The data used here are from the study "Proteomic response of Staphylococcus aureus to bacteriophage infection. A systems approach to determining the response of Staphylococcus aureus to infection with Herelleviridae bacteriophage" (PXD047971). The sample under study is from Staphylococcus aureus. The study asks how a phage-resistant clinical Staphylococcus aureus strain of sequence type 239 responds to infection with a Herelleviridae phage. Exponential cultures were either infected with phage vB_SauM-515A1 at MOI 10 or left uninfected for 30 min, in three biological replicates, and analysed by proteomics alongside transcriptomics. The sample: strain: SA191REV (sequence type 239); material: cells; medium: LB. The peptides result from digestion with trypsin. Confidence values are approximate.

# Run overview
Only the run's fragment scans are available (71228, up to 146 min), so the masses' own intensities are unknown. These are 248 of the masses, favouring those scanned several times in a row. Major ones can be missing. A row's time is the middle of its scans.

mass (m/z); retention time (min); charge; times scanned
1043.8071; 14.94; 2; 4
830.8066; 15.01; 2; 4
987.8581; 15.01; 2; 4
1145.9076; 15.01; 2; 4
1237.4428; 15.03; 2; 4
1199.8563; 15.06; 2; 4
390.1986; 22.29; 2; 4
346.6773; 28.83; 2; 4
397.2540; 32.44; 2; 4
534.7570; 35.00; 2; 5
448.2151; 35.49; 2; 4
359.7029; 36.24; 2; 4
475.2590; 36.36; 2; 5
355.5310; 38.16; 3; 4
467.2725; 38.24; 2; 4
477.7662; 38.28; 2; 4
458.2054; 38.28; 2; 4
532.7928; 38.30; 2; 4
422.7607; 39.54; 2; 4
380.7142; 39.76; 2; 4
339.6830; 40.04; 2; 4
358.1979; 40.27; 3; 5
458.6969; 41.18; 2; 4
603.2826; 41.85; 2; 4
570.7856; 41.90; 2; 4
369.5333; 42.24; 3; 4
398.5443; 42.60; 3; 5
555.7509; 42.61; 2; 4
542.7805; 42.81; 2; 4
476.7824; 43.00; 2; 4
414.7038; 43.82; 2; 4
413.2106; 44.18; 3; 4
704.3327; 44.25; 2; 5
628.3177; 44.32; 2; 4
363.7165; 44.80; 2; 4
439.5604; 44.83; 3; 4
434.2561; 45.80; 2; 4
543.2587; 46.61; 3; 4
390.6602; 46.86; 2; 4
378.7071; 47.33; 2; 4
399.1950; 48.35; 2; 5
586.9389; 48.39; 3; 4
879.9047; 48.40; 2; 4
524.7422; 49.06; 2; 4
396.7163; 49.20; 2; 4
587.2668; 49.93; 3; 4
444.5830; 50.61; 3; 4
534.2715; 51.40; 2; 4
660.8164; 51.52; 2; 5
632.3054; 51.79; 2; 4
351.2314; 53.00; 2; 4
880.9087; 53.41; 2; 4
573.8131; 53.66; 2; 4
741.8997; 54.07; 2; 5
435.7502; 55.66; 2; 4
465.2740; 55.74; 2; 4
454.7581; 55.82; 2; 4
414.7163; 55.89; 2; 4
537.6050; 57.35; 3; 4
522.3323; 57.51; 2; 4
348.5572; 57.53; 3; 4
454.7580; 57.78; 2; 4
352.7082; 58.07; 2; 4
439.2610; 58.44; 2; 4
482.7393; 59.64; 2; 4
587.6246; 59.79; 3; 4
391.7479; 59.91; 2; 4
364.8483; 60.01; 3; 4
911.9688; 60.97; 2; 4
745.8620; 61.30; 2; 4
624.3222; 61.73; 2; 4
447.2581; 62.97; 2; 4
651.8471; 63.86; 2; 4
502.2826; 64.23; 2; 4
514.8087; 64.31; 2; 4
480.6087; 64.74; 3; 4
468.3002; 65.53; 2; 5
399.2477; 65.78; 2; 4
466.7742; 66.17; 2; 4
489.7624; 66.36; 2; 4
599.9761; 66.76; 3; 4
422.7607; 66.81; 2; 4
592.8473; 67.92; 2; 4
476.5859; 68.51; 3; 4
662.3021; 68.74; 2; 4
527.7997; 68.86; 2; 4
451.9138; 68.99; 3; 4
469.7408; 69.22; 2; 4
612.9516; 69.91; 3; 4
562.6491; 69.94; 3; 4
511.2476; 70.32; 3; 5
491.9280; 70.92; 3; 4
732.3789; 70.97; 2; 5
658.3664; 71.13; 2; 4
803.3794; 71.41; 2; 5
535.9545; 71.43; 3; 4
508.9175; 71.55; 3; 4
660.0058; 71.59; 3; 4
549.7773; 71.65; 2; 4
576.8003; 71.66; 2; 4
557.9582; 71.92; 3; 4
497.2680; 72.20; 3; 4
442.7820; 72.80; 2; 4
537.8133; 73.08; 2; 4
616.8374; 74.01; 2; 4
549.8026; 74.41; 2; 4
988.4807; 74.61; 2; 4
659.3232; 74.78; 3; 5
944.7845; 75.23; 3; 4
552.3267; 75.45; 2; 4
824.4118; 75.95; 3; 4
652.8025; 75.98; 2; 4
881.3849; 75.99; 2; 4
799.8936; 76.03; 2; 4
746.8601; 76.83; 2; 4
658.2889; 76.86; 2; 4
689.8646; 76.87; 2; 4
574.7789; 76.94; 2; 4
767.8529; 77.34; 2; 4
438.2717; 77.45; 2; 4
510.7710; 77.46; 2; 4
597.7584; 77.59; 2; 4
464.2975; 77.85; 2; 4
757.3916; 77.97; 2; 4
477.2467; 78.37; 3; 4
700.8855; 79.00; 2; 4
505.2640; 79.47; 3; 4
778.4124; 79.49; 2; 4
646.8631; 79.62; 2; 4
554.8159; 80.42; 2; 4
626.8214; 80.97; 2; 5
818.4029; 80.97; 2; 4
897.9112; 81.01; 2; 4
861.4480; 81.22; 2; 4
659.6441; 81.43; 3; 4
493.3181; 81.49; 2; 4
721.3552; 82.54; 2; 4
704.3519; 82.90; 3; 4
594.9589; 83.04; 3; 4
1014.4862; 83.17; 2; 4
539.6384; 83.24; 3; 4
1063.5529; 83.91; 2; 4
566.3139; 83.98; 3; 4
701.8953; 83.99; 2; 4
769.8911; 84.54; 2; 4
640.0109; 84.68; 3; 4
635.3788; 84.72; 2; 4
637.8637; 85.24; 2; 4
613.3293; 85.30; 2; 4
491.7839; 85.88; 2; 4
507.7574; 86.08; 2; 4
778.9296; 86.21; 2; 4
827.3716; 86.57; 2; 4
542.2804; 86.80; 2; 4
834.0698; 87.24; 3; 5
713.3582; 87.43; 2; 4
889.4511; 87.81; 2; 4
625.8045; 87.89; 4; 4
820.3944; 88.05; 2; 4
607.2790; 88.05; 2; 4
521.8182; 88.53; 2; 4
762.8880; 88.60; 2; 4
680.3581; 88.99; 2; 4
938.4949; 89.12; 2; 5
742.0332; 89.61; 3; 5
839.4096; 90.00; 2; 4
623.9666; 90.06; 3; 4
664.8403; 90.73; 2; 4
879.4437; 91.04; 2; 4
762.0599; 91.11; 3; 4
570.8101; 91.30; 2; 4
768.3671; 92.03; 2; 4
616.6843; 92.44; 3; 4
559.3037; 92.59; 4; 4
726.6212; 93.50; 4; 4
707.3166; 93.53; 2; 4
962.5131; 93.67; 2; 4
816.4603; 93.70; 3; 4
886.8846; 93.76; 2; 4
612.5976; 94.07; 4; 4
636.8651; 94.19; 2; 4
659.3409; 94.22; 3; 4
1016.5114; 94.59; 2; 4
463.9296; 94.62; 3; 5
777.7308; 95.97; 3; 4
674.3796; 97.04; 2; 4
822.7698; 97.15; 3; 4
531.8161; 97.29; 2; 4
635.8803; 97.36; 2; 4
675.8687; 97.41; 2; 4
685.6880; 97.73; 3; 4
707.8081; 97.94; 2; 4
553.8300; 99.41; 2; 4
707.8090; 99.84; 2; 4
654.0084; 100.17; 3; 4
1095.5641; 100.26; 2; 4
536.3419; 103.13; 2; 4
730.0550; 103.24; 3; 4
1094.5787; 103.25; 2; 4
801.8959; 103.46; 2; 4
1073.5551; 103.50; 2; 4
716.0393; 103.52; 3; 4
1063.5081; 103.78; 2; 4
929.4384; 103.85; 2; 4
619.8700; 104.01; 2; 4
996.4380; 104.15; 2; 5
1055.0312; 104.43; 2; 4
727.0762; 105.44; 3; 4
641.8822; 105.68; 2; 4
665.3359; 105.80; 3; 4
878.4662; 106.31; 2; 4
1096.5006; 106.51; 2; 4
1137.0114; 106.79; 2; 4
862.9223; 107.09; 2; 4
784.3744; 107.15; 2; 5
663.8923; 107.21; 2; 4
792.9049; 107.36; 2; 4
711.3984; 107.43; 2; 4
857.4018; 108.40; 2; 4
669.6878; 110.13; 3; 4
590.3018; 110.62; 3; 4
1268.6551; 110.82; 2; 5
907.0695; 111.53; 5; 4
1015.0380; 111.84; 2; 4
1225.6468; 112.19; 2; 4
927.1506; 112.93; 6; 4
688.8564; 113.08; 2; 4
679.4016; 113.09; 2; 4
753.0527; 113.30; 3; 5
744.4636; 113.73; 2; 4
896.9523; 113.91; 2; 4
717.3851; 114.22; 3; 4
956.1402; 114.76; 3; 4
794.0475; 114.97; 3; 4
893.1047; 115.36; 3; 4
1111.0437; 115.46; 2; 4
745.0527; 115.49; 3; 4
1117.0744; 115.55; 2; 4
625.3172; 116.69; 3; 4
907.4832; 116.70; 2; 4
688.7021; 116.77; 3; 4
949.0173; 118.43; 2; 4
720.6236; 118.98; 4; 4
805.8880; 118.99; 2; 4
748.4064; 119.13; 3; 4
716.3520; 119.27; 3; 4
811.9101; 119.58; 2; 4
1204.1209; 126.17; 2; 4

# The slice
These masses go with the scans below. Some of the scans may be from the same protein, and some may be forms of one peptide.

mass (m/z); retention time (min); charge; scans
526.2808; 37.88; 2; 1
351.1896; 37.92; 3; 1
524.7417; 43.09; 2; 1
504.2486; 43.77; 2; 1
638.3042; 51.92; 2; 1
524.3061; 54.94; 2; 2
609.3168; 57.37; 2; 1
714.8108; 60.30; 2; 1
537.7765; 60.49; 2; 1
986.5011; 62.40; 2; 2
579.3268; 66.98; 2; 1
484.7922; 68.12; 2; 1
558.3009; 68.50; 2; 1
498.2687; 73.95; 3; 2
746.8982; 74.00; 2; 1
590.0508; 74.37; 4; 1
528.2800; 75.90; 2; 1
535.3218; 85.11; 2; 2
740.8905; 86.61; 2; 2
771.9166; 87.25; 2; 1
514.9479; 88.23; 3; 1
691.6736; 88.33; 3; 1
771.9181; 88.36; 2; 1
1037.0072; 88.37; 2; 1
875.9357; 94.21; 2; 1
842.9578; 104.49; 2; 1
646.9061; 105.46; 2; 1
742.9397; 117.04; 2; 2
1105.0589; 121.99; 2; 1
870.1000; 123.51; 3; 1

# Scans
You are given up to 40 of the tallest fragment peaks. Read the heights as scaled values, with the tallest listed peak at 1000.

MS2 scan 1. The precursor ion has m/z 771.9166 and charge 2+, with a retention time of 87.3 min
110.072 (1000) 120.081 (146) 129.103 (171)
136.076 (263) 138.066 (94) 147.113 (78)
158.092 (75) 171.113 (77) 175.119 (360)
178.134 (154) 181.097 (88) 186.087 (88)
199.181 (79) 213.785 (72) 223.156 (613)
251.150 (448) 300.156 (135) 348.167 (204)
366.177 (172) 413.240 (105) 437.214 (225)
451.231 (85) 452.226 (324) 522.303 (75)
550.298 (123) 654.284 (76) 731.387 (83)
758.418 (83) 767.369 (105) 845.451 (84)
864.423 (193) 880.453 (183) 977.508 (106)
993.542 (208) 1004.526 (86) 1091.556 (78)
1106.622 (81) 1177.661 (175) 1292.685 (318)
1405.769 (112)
Peak annotations: {"175.12": "y1", "452.23": "y3", "654.28": "y5", "767.37": "y6", "880.45": "y7", "993.54": "y8", "1106.62": "y9", "1177.66": "y10", "1292.69": "y11", "1405.77": "y12", "251.15": "b2", "366.18": "b3", "437.21": "b4", "550.30": "b5", "158.09": "y1-17", "348.17": "b3-18", "223.16": "a2", "522.30": "a5", "300.16": "int(LDA)", "413.24": "int(LDAI)", "110.07": "imm. H", "136.08": "imm. Y"}
Putative IDs:
1) HLDAIIILSDYNR, 99%
Further peaks fit a co-eluting peptide: LAHEINADLIMSGTSGLNAVER [z=3] - b4 451.23, y7 758.42, y8 845.45, b8 864.42, b9 977.51

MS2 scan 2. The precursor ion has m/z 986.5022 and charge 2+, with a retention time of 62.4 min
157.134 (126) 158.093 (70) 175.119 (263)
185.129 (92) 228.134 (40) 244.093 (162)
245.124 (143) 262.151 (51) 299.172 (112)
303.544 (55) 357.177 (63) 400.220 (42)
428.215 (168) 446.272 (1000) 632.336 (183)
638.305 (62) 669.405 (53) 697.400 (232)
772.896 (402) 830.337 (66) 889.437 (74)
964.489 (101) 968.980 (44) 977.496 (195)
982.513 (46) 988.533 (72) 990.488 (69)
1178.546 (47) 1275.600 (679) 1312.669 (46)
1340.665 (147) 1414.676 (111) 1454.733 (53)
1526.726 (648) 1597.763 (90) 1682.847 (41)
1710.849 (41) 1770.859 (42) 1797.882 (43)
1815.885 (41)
Peak annotations: {"175.12": "y1", "262.15": "y2", "446.27": "y4", "632.34": "y6", "889.44": "y9", "990.49": "y10", "1178.55": "y12", "1275.60": "y13", "638.31": "y13(2+)", "772.90": "y15(2+)", "185.13": "b2", "299.17": "b3", "428.22": "b4", "697.40": "b6", "982.51": "b9", "1340.67": "b13", "1526.73": "b15", "1597.76": "b16", "1710.85": "b17", "1797.88": "b18", "158.09": "y1-17", "245.12": "y2-17", "1414.68": "y14-17", "1770.86": "y17-17", "157.13": "a2", "400.22": "a4", "669.41": "a6", "1312.67": "a13", "1682.85": "a17", "977.50": "p-18(2+)", "228.13": "int(IN)", "244.09": "int(NE)", "357.18": "int(INE)"}
Putative IDs:
1) AINEIRPGMTGAEADAISR, 99%

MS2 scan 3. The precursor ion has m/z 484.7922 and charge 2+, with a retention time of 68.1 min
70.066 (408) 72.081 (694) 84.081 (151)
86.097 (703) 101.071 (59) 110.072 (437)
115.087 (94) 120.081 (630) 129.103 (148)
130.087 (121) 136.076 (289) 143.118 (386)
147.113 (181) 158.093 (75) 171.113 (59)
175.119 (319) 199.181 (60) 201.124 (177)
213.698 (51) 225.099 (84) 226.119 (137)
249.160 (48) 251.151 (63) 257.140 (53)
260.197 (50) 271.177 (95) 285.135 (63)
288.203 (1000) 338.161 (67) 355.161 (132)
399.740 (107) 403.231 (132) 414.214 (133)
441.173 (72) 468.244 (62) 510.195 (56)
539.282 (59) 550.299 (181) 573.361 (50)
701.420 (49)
Peak annotations: {"147.11": "y1", "260.20": "y2", "573.36": "y5", "701.42": "y6", "399.74": "y7(2+)", "171.11": "b2", "129.10": "y1-18", "130.09": "y1-17", "143.12": "a2", "355.16": "int(PQE)", "468.24": "int(IPQE)", "539.28": "int(PQELA)", "70.07": "imm. P", "84.08": "imm. K-17", "86.10": "imm. L/I", "101.07": "imm. Q"}
Putative IDs:
1) GIPQELALK, 99%

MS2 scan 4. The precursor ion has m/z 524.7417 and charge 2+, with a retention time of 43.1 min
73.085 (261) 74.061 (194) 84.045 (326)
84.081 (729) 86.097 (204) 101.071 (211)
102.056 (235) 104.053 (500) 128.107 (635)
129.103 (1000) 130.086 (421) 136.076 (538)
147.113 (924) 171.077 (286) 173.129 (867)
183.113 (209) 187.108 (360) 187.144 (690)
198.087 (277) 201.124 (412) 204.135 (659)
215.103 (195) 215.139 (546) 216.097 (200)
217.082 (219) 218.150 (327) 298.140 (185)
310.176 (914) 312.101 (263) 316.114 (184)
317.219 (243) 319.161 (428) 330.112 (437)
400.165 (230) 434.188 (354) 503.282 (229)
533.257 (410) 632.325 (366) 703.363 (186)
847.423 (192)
Peak annotations: {"216.10": "a2", "84.05": "imm. E-18", "102.06": "imm. E", "104.05": "imm. M"}
Putative IDs:
1) NEEAEVMAR, 60%
2) VSEGDYSYK selected as M+1, 5%
Further peaks fit a co-eluting peptide: QSMAVVDDGK [z=2] - y1 147.11, y2 204.14, y3 319.16, y4 434.19, y5 533.26, y6 632.33, y7 703.36

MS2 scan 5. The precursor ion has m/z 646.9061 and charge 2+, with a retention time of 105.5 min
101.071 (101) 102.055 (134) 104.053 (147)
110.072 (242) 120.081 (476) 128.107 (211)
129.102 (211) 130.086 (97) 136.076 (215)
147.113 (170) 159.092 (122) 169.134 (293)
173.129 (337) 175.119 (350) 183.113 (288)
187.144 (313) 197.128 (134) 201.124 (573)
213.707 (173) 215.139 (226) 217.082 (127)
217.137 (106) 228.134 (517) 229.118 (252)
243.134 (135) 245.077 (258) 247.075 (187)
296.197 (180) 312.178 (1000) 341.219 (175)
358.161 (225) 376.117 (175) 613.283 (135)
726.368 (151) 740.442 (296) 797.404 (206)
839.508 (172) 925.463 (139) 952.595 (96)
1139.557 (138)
Peak annotations: {"175.12": "y1", "740.44": "y7", "839.51": "y8", "952.60": "y9", "228.13": "b2", "341.22": "b3", "101.07": "imm. Q"}
Putative IDs:
1) INILVGLLGQPR, 90%

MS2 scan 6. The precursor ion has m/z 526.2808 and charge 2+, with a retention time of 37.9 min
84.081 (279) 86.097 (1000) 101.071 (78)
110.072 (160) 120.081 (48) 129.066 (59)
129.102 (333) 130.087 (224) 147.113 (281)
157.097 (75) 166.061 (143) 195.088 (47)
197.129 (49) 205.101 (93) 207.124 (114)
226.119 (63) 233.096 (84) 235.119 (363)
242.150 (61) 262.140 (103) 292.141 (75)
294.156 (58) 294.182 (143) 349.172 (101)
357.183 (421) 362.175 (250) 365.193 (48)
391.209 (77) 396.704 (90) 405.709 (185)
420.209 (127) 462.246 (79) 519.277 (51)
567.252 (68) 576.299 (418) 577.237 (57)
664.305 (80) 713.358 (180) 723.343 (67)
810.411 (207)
Peak annotations: {"147.11": "y1", "262.14": "y2", "349.17": "y3", "420.21": "y4", "519.28": "y5", "576.30": "y6", "713.36": "y7", "357.18": "y7(2+)", "810.41": "y8", "405.71": "y8(2+)", "462.25": "y9(2+)", "129.07": "b2", "242.15": "b3", "129.10": "y1-18", "130.09": "y1-17", "396.70": "y8-18(2+)", "101.07": "a2", "157.10": "int(GV)", "195.09": "int(HG)", "207.12": "int(PH-28)", "235.12": "int(PH)", "292.14": "int(PHG)", "294.16": "int(HGV)", "365.19": "int(HGVA)", "391.21": "int(PHGV)", "84.08": "imm. K-17", "86.10": "imm. L/I", "110.07": "imm. H"}
Putative IDs:
1) GALPHGVASDK, 99%

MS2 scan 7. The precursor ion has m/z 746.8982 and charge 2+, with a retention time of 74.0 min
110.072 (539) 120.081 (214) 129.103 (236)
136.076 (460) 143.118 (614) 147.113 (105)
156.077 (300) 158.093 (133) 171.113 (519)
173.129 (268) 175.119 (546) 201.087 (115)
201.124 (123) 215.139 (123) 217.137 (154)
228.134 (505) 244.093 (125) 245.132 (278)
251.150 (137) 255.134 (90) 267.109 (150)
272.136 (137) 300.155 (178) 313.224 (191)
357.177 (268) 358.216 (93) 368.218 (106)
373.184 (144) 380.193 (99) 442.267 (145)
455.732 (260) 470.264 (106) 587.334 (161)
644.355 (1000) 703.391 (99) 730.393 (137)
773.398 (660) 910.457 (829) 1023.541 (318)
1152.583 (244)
Peak annotations: {"175.12": "y1", "587.33": "y5", "644.36": "y6", "773.40": "y7", "910.46": "y8", "455.73": "y8(2+)", "1023.54": "y9", "1152.58": "y10", "171.11": "b2", "228.13": "b3", "470.26": "b5", "158.09": "y1-17", "143.12": "a2", "442.27": "a5", "217.14": "int(ML-28)", "245.13": "int(ML)", "251.15": "int(IH)", "267.11": "int(HE)", "300.16": "int(GLE)", "380.19": "int(EIH)", "110.07": "imm. H"}
Putative IDs:
1) GIGLEIHEGPMLAR, 99%

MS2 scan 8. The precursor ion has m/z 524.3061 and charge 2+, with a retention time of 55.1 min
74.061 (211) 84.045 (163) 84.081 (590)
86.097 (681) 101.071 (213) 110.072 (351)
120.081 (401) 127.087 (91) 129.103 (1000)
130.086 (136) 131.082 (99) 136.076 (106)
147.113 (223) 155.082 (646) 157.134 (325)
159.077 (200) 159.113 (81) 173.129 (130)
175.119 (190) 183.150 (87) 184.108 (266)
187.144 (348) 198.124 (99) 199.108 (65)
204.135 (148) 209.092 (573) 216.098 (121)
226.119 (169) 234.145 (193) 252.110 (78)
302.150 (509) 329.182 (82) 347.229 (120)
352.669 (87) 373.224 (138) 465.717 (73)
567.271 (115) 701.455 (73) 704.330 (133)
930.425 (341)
Peak annotations: {"147.11": "y1", "234.15": "y2", "347.23": "y3", "701.46": "y7", "159.08": "b2", "129.10": "y1-18", "130.09": "y1-17", "74.06": "a1", "131.08": "a2", "216.10": "int(SGA)", "329.18": "int(SGAL)", "84.08": "imm. K-17", "86.10": "imm. L/I"}
Putative IDs:
1) TGTSGALIISK, 85%

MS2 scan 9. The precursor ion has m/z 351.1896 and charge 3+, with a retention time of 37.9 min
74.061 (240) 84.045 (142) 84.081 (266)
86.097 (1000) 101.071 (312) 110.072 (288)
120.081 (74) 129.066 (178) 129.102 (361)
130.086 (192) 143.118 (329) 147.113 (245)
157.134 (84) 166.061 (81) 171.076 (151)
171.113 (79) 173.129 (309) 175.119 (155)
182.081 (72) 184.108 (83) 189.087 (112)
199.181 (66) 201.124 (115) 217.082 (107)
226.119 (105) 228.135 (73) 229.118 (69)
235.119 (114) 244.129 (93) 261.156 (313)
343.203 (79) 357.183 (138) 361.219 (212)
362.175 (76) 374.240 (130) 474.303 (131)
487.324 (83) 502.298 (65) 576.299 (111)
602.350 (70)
Same neutral mass as scan 6, at another charge and at about the same time. Recurring here: that scan's b2, y1, y6 and y7(2+).
Peak annotations: {"147.11": "y1", "74.06": "y1(2+)", "576.30": "y6", "357.18": "y7(2+)", "129.07": "b2", "129.10": "y1-18", "130.09": "y1-17", "244.13": "y2-18", "101.07": "a2", "143.12": "int(VA-28)", "171.11": "int(VA)", "228.14": "int(GVA)", "235.12": "int(PH)", "84.08": "imm. K-17", "86.10": "imm. L/I", "110.07": "imm. H"}
Putative IDs:
1) GALPHGVASDK, 90%

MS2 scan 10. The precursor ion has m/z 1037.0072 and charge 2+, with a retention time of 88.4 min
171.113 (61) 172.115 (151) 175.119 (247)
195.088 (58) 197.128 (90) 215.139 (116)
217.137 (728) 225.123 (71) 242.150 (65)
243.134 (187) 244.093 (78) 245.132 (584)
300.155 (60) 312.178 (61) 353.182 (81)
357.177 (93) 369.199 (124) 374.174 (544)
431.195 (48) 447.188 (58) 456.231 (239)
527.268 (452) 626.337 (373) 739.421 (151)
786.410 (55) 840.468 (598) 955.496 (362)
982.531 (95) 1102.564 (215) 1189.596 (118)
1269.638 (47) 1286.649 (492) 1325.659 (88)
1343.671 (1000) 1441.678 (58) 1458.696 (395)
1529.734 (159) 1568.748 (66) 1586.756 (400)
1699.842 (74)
Peak annotations: {"175.12": "y1", "312.18": "y2", "369.20": "y3", "456.23": "y4", "527.27": "y5", "626.34": "y6", "739.42": "y7", "840.47": "y8", "955.50": "y9", "1102.56": "y10", "1189.60": "y11", "1286.65": "y12", "1343.67": "y13", "1458.70": "y14", "1529.73": "y15", "1586.76": "y16", "1699.84": "y17", "245.13": "b2", "374.17": "b3", "1325.66": "y13-18", "1441.68": "y14-17", "1568.75": "y16-18", "217.14": "a2", "171.11": "int(LG)", "195.09": "int(GH)", "197.13": "int(TI-18)", "215.14": "int(TI)", "225.12": "int(LE-18)", "242.15": "int(LGA)", "243.13": "int(LE)", "244.09": "int(GAD)", "300.16": "int(ELG)", "357.18": "int(LGAD)", "447.19": "int(PSFD)"}
Putative IDs:
1) MLELGADGPSFDTIVASGHR, 99%

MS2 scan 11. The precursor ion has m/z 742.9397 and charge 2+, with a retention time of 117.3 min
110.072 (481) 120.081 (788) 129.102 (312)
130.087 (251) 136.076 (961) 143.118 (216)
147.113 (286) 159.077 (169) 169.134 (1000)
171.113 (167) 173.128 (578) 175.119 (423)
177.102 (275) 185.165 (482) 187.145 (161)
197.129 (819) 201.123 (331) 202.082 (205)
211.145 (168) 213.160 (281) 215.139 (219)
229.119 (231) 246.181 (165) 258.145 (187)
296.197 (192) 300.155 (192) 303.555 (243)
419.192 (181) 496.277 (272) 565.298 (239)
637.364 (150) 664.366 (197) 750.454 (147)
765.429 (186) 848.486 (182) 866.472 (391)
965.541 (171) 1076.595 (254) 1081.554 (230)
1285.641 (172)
Peak annotations: {"147.11": "y1", "246.18": "y2", "565.30": "y5", "664.37": "y6", "848.49": "y8", "1076.60": "y10", "213.16": "b2", "129.10": "y1-18", "130.09": "y1-17", "185.17": "a2", "296.20": "int(PVV)", "300.16": "int(VEA)", "419.19": "int(VGFD)", "496.28": "int(PVVEA)", "120.08": "imm. F"}
Putative IDs:
1) VLPVVEAIVGFDVK, 99%

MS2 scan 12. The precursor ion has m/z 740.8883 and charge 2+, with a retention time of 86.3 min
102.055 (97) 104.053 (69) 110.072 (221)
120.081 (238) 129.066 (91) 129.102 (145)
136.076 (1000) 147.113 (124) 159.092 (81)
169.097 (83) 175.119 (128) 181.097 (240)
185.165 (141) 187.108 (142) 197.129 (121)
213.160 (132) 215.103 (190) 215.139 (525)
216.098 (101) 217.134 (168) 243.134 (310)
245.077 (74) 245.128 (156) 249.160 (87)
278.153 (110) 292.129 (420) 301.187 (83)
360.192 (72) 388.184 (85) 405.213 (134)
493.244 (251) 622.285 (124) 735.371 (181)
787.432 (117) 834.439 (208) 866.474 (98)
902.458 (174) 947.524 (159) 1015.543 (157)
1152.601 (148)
Peak annotations: {"147.11": "y1", "278.15": "y2", "493.24": "y4", "622.29": "y5", "735.37": "y6", "834.44": "y7", "947.52": "y8", "243.13": "b2", "129.10": "y1-18", "388.18": "b3-18", "102.06": "a1", "215.14": "a2", "185.17": "int(IV-28)", "213.16": "int(IV)", "216.10": "int(SQ)", "292.13": "int(YQ)", "405.21": "int(IYQ)", "104.05": "imm. M", "136.08": "imm. Y"}
Putative IDs:
1) EIYQIVLESQMK, 99%

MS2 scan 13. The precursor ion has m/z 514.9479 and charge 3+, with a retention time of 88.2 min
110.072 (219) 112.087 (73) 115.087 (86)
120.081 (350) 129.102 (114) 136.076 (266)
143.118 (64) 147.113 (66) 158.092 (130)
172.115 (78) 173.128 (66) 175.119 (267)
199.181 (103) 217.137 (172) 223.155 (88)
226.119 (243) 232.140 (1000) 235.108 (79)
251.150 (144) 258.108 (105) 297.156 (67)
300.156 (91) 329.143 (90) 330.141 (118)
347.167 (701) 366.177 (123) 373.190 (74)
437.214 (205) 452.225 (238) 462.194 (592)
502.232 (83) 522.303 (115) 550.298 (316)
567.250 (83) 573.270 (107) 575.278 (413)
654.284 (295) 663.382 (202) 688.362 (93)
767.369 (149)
Same neutral mass as scan 1, in a different charge state. The peaks in common include that scan's b2, b3, b4, b5, y1, y3, y5 and y6.
Peak annotations: {"175.12": "y1", "452.23": "y3", "567.25": "y4", "654.28": "y5", "767.37": "y6", "251.15": "b2", "366.18": "b3", "437.21": "b4", "550.30": "b5", "663.38": "b6", "158.09": "y1-17", "223.16": "a2", "522.30": "a5", "300.16": "int(LDA)", "110.07": "imm. H", "112.09": "imm. R-17", "136.08": "imm. Y"}
Putative IDs:
1) HLDAIIILSDYNR, 99%

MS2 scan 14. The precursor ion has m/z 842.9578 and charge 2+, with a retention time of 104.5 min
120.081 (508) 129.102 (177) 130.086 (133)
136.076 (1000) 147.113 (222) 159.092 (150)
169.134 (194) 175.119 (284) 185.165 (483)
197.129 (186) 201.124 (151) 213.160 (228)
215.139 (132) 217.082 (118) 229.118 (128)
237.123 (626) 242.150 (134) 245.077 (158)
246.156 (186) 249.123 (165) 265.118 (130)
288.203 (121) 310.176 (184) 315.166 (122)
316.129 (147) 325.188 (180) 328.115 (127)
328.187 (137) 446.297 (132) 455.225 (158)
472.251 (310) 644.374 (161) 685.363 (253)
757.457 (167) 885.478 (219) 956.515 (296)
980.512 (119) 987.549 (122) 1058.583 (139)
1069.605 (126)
Peak annotations: {"147.11": "y1", "446.30": "y4", "213.16": "b2", "328.19": "b3", "129.10": "y1-18", "130.09": "y1-17", "310.18": "b3-18", "185.17": "a2", "136.08": "imm. Y"}
Putative IDs:
1) IVDETYEYILTVVK, 55%

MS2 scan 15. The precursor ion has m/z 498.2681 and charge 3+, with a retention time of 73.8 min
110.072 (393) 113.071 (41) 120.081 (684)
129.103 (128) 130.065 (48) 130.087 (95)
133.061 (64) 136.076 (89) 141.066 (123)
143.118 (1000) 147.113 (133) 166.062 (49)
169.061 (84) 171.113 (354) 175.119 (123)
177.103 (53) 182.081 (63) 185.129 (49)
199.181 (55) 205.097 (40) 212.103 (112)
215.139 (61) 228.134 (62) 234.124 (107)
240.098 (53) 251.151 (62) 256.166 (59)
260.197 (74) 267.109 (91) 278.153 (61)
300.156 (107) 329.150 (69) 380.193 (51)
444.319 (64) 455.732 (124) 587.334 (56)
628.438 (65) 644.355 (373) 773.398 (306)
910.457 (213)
The same neutral mass as scan 7, at another charge and at about the same time. Shared peaks include that scan's b2, b3, y1, y5, y6, y7, y8 and y8(2+).
Peak annotations: {"175.12": "y1", "587.33": "y5", "644.36": "y6", "773.40": "y7", "910.46": "y8", "455.73": "y8(2+)", "171.11": "b2", "228.13": "b3", "143.12": "a2", "185.13": "int(LA)", "251.15": "int(IH)", "267.11": "int(HE)", "300.16": "int(GLE)", "380.19": "int(EIH)", "110.07": "imm. H"}
Putative IDs:
1) GIGLEIHEGPMLAR, 99%

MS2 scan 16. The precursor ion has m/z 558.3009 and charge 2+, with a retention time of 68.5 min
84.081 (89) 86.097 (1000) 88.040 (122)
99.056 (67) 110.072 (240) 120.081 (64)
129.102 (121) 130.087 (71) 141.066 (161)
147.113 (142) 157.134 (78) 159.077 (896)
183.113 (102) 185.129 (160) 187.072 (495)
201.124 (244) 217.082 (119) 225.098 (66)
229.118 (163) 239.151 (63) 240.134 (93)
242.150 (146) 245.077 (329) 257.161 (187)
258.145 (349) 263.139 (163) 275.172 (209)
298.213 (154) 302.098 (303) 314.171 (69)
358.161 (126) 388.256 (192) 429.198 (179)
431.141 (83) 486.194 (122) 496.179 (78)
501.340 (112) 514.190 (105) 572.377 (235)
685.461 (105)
Peak annotations: {"147.11": "y1", "275.17": "y2", "388.26": "y3", "501.34": "y4", "572.38": "y5", "685.46": "y6", "187.07": "b2", "302.10": "b3", "431.14": "b4", "129.10": "y1-18", "130.09": "y1-17", "257.16": "y2-18", "258.15": "y2-17", "88.04": "a1", "159.08": "a2", "157.13": "int(IA-28)", "185.13": "int(IA)", "217.08": "int(DE-28)", "242.15": "int(IQ)", "245.08": "int(DE)", "298.21": "int(IAL)", "314.17": "int(EIA)", "358.16": "int(DEI)", "429.20": "int(ADEI)", "84.08": "imm. K-17", "86.10": "imm. L/I"}
Putative IDs:
1) DADEIALIQK, 99%

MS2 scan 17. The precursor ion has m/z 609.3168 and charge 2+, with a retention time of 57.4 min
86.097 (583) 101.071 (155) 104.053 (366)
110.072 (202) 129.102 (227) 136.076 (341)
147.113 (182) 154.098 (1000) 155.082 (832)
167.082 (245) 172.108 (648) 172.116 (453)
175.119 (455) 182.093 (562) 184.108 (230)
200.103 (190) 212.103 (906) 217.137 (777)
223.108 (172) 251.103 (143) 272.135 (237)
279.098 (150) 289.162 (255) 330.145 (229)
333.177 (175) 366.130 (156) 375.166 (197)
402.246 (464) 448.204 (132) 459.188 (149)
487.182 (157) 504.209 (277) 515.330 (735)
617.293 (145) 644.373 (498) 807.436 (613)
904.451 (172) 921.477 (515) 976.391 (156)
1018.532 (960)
Peak annotations: {"175.12": "y1", "289.16": "y2", "402.25": "y3", "515.33": "y4", "644.37": "y5", "807.44": "y6", "921.48": "y7", "1018.53": "y8", "200.10": "b2", "272.14": "y2-17", "904.45": "y7-17", "182.09": "b2-18", "101.07": "a1", "172.11": "a2", "184.11": "int(PN-28)", "212.10": "int(PN)", "375.17": "int(PNY)", "504.21": "int(PNYE)", "617.29": "int(PNYEI)", "86.10": "imm. L/I", "136.08": "imm. Y"}
Putative IDs:
1) QAPNYEIINR, 99%

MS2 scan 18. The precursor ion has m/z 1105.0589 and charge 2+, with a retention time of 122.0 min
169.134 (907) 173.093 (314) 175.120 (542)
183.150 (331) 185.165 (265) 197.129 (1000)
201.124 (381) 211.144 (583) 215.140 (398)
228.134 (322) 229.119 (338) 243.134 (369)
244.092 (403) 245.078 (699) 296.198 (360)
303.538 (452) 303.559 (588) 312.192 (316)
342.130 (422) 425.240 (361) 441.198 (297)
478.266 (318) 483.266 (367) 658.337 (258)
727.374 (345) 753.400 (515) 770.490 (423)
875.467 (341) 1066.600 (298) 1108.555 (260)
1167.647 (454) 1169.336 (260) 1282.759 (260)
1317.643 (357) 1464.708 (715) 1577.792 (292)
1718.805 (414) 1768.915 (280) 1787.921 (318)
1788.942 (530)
Peak annotations: {"483.27": "y4", "753.40": "y7", "1066.60": "y10", "1167.65": "y11", "1768.92": "y16", "245.08": "b2", "342.13": "b3", "441.20": "b4", "201.12": "y2-17", "296.20": "int(PVV)", "425.24": "int(EPVV)"}
Putative IDs:
1) DEPVVEEMLTSLLAQAHQAK, 90%

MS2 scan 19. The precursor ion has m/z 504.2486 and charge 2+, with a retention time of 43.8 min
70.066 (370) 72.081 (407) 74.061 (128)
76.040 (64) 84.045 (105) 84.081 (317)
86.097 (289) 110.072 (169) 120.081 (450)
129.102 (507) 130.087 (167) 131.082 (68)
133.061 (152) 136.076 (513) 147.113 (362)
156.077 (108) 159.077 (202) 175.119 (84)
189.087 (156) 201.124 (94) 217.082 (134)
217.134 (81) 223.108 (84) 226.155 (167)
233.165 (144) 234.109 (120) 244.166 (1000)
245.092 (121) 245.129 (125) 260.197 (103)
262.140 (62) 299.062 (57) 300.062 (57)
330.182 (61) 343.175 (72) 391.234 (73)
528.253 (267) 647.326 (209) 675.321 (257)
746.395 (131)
Peak annotations: {"147.11": "y1", "260.20": "y2", "217.08": "b2", "129.10": "y1-18", "130.09": "y1-17", "189.09": "a2", "72.08": "imm. V", "84.05": "imm. E-18", "84.08": "imm. K-17", "86.10": "imm. L/I"}
Putative IDs:
1) SEVAEAC[Carbamidomethyl]LK selected as M+1, 45%
2) MEVTLGNDK selected as M+1, 25%

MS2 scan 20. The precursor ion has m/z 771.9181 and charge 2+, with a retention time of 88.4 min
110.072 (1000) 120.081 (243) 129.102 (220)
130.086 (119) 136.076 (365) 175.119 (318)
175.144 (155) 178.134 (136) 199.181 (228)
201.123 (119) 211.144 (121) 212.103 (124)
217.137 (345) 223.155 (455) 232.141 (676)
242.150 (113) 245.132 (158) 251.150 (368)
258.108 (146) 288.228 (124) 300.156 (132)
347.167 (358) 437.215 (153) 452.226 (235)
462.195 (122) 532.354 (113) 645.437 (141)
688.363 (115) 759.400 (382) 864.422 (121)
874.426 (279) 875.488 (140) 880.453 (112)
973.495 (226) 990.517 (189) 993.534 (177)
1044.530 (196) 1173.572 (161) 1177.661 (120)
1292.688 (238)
Same neutral mass as scan 13, in a different charge state and at about the same time. Shared peaks include scan 13's b2, b4, y1 and y3.
Peak annotations: {"175.12": "y1", "452.23": "y3", "880.45": "y7", "993.53": "y8", "1177.66": "y10", "1292.69": "y11", "251.15": "b2", "437.22": "b4", "223.16": "a2", "300.16": "int(LDA)", "110.07": "imm. H", "136.08": "imm. Y"}
Putative IDs:
1) HLDAIIILSDYNR, 99%

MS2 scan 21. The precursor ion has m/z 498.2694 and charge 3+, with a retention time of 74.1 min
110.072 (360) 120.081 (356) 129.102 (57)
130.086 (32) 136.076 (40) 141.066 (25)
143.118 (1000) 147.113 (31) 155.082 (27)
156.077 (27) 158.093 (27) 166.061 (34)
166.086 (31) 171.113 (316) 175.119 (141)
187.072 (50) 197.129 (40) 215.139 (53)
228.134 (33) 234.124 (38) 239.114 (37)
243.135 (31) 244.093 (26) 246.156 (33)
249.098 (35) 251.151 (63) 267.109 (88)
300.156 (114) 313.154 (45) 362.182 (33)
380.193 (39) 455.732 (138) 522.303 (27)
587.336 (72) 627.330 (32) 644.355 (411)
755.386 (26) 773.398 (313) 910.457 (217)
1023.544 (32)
The same precursor as scan 15 and at about the same time. Shared peaks include that scan's b2, b3, y1, y5, y6, y7, y8 and y8(2+).
Peak annotations: {"175.12": "y1", "246.16": "y2", "587.34": "y5", "644.36": "y6", "773.40": "y7", "910.46": "y8", "455.73": "y8(2+)", "1023.54": "y9", "171.11": "b2", "228.13": "b3", "158.09": "y1-17", "627.33": "y6-17", "755.39": "y7-18", "143.12": "a2", "155.08": "int(GP)", "187.07": "int(EG)", "215.14": "int(LE-28)", "239.11": "int(HE-28)", "243.14": "int(LE)", "249.10": "int(HE-18)", "251.15": "int(IH)", "267.11": "int(HE)", "300.16": "int(GLE)", "362.18": "int(EIH-18)", "380.19": "int(EIH)", "110.07": "imm. H"}
Putative IDs:
1) GIGLEIHEGPMLAR, 99%

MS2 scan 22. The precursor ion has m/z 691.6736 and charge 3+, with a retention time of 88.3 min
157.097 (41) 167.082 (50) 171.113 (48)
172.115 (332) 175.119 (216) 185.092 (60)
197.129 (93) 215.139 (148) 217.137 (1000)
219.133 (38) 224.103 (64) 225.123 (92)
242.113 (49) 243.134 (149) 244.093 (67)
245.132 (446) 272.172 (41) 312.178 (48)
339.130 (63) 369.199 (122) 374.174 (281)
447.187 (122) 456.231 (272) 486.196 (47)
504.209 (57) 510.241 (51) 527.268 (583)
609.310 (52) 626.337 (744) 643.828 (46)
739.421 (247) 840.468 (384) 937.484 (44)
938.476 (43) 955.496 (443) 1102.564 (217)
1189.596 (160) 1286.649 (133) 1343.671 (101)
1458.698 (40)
Same neutral mass as scan 10, at another charge and at about the same time. The peaks in common include that scan's y7, y8, y9, y10, y11, y12, y13 and y14.
Peak annotations: {"175.12": "y1", "312.18": "y2", "369.20": "y3", "456.23": "y4", "527.27": "y5", "626.34": "y6", "739.42": "y7", "840.47": "y8", "955.50": "y9", "1102.56": "y10", "1189.60": "y11", "1286.65": "y12", "643.83": "y12(2+)", "1343.67": "y13", "1458.70": "y14", "245.13": "b2", "374.17": "b3", "510.24": "y5-17", "609.31": "y6-17", "937.48": "y9-18", "938.48": "y9-17", "217.14": "a2", "157.10": "int(PS-28)", "167.08": "int(PS-18)", "171.11": "int(LG)", "185.09": "int(PS)", "197.13": "int(TI-18)", "215.14": "int(TI)", "224.10": "int(GPS-18)", "225.12": "int(LE-18)", "242.11": "int(GPS)", "243.13": "int(LE)", "244.09": "int(GAD)", "447.19": "int(PSFD)"}
Putative IDs:
1) MLELGADGPSFDTIVASGHR, 99%

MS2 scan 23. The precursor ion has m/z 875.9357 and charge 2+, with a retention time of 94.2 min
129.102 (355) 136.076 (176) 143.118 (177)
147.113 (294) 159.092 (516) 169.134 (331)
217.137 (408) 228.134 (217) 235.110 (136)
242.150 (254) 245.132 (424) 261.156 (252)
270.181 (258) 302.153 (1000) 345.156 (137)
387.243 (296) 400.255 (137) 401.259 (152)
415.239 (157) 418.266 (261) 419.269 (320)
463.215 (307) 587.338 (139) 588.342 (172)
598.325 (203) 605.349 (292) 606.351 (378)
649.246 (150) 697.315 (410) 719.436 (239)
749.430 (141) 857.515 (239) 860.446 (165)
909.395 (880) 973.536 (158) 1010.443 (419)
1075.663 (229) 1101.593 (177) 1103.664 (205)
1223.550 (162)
Peak annotations: {"147.11": "y1", "261.16": "y3", "463.22": "y5", "697.32": "y7", "909.40": "y9", "1010.44": "y10", "1223.55": "y12", "245.13": "b2", "302.15": "b3", "415.24": "b4", "129.10": "y1-18", "217.14": "a2", "387.24": "a4", "228.13": "int(LN)", "235.11": "int(SF)", "649.25": "int(PDSFSD)"}
Putative IDs:
1) IMGILNVTPDSFSDGGK, 99%

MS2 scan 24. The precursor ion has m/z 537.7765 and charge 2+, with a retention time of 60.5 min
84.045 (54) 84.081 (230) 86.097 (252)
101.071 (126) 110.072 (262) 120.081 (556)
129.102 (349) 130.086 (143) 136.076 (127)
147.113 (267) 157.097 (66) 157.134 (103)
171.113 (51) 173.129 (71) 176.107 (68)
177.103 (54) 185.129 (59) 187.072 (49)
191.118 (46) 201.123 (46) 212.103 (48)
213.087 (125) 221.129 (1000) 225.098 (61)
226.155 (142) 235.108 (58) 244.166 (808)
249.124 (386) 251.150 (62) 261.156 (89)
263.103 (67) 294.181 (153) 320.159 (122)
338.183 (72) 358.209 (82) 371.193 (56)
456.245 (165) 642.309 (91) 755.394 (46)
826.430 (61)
Peak annotations: {"147.11": "y1", "244.17": "y2", "456.25": "y4", "642.31": "y6", "755.39": "y7", "826.43": "y8", "249.12": "b2", "320.16": "b3", "129.10": "y1-18", "130.09": "y1-17", "226.16": "y2-18", "221.13": "a2", "157.13": "int(AI-28)", "171.11": "int(IG)", "185.13": "int(AI)", "187.07": "int(GE)", "213.09": "int(PD)", "371.19": "int(AIGE)", "84.05": "imm. E-18", "84.08": "imm. K-17", "86.10": "imm. L/I", "120.08": "imm. F"}
Putative IDs:
1) TFAIGEPDPK, 99%

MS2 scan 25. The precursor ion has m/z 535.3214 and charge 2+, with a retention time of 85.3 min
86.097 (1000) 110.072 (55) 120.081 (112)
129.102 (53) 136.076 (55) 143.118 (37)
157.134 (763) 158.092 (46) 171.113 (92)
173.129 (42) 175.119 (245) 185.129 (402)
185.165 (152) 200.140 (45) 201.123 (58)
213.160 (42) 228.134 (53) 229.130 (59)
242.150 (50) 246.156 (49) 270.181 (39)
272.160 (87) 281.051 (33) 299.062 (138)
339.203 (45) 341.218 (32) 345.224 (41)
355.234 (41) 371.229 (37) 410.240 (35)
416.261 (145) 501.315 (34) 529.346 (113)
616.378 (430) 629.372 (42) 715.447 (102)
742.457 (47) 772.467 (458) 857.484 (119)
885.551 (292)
Peak annotations: {"175.12": "y1", "501.32": "y4", "629.37": "y5", "742.46": "y6", "857.48": "y7", "213.16": "b2", "158.09": "y1-17", "185.17": "a2", "86.10": "imm. L/I"}
Putative IDs:
1) VLDLQNVLR, 85%

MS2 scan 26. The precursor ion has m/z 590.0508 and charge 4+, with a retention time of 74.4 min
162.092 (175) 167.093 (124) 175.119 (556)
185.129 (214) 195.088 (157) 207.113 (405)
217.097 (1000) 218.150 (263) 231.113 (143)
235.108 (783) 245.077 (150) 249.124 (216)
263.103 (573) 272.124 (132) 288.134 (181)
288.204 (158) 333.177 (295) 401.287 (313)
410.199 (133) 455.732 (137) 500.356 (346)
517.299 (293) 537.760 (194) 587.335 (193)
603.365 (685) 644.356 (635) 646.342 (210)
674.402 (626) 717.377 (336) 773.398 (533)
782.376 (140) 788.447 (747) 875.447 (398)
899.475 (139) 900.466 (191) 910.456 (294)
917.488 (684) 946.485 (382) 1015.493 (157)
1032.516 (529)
Compared with scan 21, this peptide measures about 864.39 Da heavier. Shared peaks include scan 21's y1, y5, y6, y7, y8 and y8(2+).
Peak annotations: {"175.12": "y1", "587.34": "y5", "644.36": "y6", "773.40": "y7", "910.46": "y8", "455.73": "y8(2+)", "537.76": "b11-18(2+)", "249.12": "a2"}
Putative IDs:
1) EFGHSLGHGIGLEIHEGPMLAR, 90%
Further peaks fit a co-eluting peptide: FSASAAEAIDAK [z=2] - y2 218.15, b2 235.11, y3 333.18, y5 517.30, y6 646.34, y7 717.38, y9 875.45, y10 946.49

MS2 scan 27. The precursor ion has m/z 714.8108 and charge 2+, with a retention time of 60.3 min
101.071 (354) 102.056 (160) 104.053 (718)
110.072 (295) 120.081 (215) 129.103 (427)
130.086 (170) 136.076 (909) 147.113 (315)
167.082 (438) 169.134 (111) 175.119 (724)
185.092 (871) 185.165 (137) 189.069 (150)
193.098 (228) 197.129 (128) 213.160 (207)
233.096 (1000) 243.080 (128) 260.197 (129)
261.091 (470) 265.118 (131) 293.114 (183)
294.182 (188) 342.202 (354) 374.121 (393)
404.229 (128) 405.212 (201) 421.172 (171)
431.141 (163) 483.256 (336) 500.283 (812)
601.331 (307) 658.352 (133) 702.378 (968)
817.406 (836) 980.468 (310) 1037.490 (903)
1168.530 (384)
Peak annotations: {"175.12": "y1", "500.28": "y4", "601.33": "y5", "702.38": "y6", "817.41": "y7", "980.47": "y8", "1037.49": "y9", "1168.53": "y10", "261.09": "b2", "483.26": "y4-17", "243.08": "b2-18", "374.12": "b3-18", "431.14": "b4-18", "102.06": "a1", "233.10": "a2", "169.13": "int(PV-28)", "189.07": "int(MG)", "197.13": "int(PV)", "104.05": "imm. M", "136.08": "imm. Y"}
Putative IDs:
1) EMMGYDTTPVER, 99%

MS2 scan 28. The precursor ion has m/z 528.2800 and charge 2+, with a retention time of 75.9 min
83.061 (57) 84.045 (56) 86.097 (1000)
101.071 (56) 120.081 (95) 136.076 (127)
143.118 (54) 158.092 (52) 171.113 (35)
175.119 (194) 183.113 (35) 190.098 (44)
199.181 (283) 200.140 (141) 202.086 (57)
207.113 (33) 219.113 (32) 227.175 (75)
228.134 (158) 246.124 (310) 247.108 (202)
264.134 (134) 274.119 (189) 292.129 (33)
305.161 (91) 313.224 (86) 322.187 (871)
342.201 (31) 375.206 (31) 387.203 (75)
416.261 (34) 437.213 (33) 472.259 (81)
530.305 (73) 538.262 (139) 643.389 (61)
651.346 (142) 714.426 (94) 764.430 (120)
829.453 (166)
Peak annotations: {"175.12": "y1", "322.19": "y2", "437.21": "y3", "538.26": "y4", "651.35": "y5", "764.43": "y6", "292.13": "b2", "158.09": "y1-17", "305.16": "y2-17", "274.12": "b2-18", "387.20": "b3-18", "101.07": "a1", "264.13": "a2", "84.05": "imm. Q-17", "86.10": "imm. L/I", "120.08": "imm. F", "136.08": "imm. Y"}
Putative IDs:
1) QYLITDFR, 99%
Further peaks fit a co-eluting peptide: LLDALNGAIR [z=2] - b2 227.18, b3 342.20, y4 416.26, y5 530.31, y6 643.39, y7 714.43, y8 829.45

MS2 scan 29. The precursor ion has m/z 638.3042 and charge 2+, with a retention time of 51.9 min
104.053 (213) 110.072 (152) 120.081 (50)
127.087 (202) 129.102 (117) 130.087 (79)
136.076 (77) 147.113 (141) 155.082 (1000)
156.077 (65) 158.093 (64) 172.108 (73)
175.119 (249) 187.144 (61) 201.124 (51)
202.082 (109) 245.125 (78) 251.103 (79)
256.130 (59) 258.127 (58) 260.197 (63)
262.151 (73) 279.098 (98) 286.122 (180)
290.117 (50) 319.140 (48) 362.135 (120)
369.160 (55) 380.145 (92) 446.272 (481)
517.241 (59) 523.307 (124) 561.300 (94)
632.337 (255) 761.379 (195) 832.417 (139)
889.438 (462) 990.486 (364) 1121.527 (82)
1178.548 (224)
Compared with scan 2, the neutral mass is about 696.40 Da lighter. Shared peaks include that scan's y1, y2, y4, y6, y9, y10 and y12. Moved by the same mass: scan 2's b9 to 286.12 (b3 here).
Peak annotations: {"175.12": "y1", "262.15": "y2", "446.27": "y4", "561.30": "y5", "632.34": "y6", "761.38": "y7", "832.42": "y8", "889.44": "y9", "990.49": "y10", "1121.53": "y11", "1178.55": "y12", "155.08": "b2", "286.12": "b3", "158.09": "y1-17", "245.13": "y2-17", "369.16": "b4-18", "127.09": "a2", "258.13": "a3", "201.12": "int(IS)", "290.12": "int(GMT)", "104.05": "imm. M"}
Putative IDs:
1) PGMTGAEADAISR, 99%

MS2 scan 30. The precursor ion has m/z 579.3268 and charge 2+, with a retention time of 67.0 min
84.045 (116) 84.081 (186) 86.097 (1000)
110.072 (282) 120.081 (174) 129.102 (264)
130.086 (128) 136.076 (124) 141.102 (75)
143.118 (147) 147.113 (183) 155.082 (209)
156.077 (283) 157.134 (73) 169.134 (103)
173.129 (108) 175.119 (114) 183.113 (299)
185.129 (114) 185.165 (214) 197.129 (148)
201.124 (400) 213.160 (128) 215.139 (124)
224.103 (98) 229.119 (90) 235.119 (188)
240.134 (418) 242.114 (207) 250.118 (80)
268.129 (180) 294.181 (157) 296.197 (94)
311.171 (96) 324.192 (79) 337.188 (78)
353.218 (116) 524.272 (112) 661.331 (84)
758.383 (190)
Peak annotations: {"147.11": "y1", "215.14": "b2", "129.10": "y1-18", "130.09": "y1-17", "197.13": "b2-18", "296.20": "b3-18", "84.08": "imm. K-17", "86.10": "imm. L/I"}
Putative IDs:
1) LTVLLGDNGAGK, 40%

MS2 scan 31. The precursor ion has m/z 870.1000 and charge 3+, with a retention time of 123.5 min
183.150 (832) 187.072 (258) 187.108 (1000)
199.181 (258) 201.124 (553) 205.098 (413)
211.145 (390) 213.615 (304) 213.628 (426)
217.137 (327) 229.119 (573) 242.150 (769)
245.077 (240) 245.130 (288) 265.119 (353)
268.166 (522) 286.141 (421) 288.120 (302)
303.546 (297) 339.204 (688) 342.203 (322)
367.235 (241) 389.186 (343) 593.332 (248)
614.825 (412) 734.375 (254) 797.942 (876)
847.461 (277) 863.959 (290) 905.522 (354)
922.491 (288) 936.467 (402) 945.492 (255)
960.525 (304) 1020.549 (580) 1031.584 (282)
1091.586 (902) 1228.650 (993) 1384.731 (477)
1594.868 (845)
Peak annotations: {"593.33": "y5", "922.49": "y8", "242.15": "b2", "201.12": "y2-17"}
Putative IDs:
1) LQISPEETEEMANTLESILDFAK, 60%

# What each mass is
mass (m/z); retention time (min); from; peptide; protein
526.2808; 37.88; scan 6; GALPHGVASDK; Aminopeptidase P family protein (A0A6G4QI46)
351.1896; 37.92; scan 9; GALPHGVASDK; Aminopeptidase P family protein (A0A6G4QI46)
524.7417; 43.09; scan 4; NEEAEVMAR (uncertain); folP, if the peptide is right
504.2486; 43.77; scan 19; SEVAEAC[Carbamidomethyl]LK selected as M+1 (only a guess); folP, if the peptide is right
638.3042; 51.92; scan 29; PGMTGAEADAISR; Aminopeptidase P family protein (A0A6G4QI46)
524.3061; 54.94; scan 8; TGTSGALIISK; Aminopeptidase P family protein (A0A6G4QI46)
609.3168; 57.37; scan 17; QAPNYEIINR; Aminopeptidase P family protein (A0A6G4QI46)
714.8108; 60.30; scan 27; EMMGYDTTPVER; folP
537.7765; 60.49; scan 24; TFAIGEPDPK; Aminopeptidase P family protein (A0A6G4QI46)
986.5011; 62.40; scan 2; AINEIRPGMTGAEADAISR; Aminopeptidase P family protein (A0A6G4QI46)
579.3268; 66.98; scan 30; LTVLLGDNGAGK (only a guess); ABC transporter ATP-binding protein (A0A659I8Z8), if the peptide is right
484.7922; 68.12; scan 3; GIPQELALK; gatC
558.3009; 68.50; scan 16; DADEIALIQK; Aminopeptidase P family protein (A0A6G4QI46)
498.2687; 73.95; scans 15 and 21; GIGLEIHEGPMLAR; Aminopeptidase P family protein (A0A6G4QI46)
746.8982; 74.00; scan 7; GIGLEIHEGPMLAR; Aminopeptidase P family protein (A0A6G4QI46)
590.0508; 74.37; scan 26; EFGHSLGHGIGLEIHEGPMLAR; Aminopeptidase P family protein (A0A6G4QI46)
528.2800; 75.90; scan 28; QYLITDFR; Aminopeptidase P family protein (A0A6G4QI46)
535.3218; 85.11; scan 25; VLDLQNVLR; gatC
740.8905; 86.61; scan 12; EIYQIVLESQMK; Aminopeptidase P family protein (A0A6G4QI46)
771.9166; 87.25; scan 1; HLDAIIILSDYNR; Aminopeptidase P family protein (A0A6G4QI46)
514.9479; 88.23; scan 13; HLDAIIILSDYNR; Aminopeptidase P family protein (A0A6G4QI46)
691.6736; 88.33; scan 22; MLELGADGPSFDTIVASGHR; Aminopeptidase P family protein (A0A6G4QI46)
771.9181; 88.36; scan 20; HLDAIIILSDYNR; Aminopeptidase P family protein (A0A6G4QI46)
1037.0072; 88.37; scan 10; MLELGADGPSFDTIVASGHR; Aminopeptidase P family protein (A0A6G4QI46)
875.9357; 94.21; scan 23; IMGILNVTPDSFSDGGK; folP
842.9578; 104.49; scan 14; IVDETYEYILTVVK (uncertain); Aminopeptidase P family protein (A0A6G4QI46), if the peptide is right
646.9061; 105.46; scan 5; INILVGLLGQPR; ABC transporter ATP-binding protein (A0A659I8Z8)
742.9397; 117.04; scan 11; VLPVVEAIVGFDVK; folP
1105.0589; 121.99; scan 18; DEPVVEEMLTSLLAQAHQAK; folP
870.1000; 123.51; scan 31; LQISPEETEEMANTLESILDFAK (uncertain); gatC, if the peptide is right

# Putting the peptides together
- Scans 1, 2, 6, 7, 8, 9, 10, 12, 13, 15, 16, 17, 20, 21, 22, 24, 26, 28 and 29: 13 peptides of Aminopeptidase P family protein (G0Z46_12260, A0A6G4QI46). These scans cover residues 15-27, 34-44, 47-54, 62-71, 128-137, 170-200, 226-235, 238-268 and 279-300 of its 353 residues. Scan 14 may belong here too.
- Scans 3 and 25: 2 peptides of Aspartyl/glutamyl-tRNA(Asn/Gln) amidotransferase subunit C (gatC, P68809). These scans cover residues 56-64 and 71-79 of its 100 residues. Scan 31 may belong here too.
- Scans 11, 18, 23 and 27: 4 peptides of Dihydropteroate synthase (folP, O05701). These scans cover residues 6-22, 67-80, 136-155 and 208-219 of its 267 residues. Scans 4 and 19 may belong here too.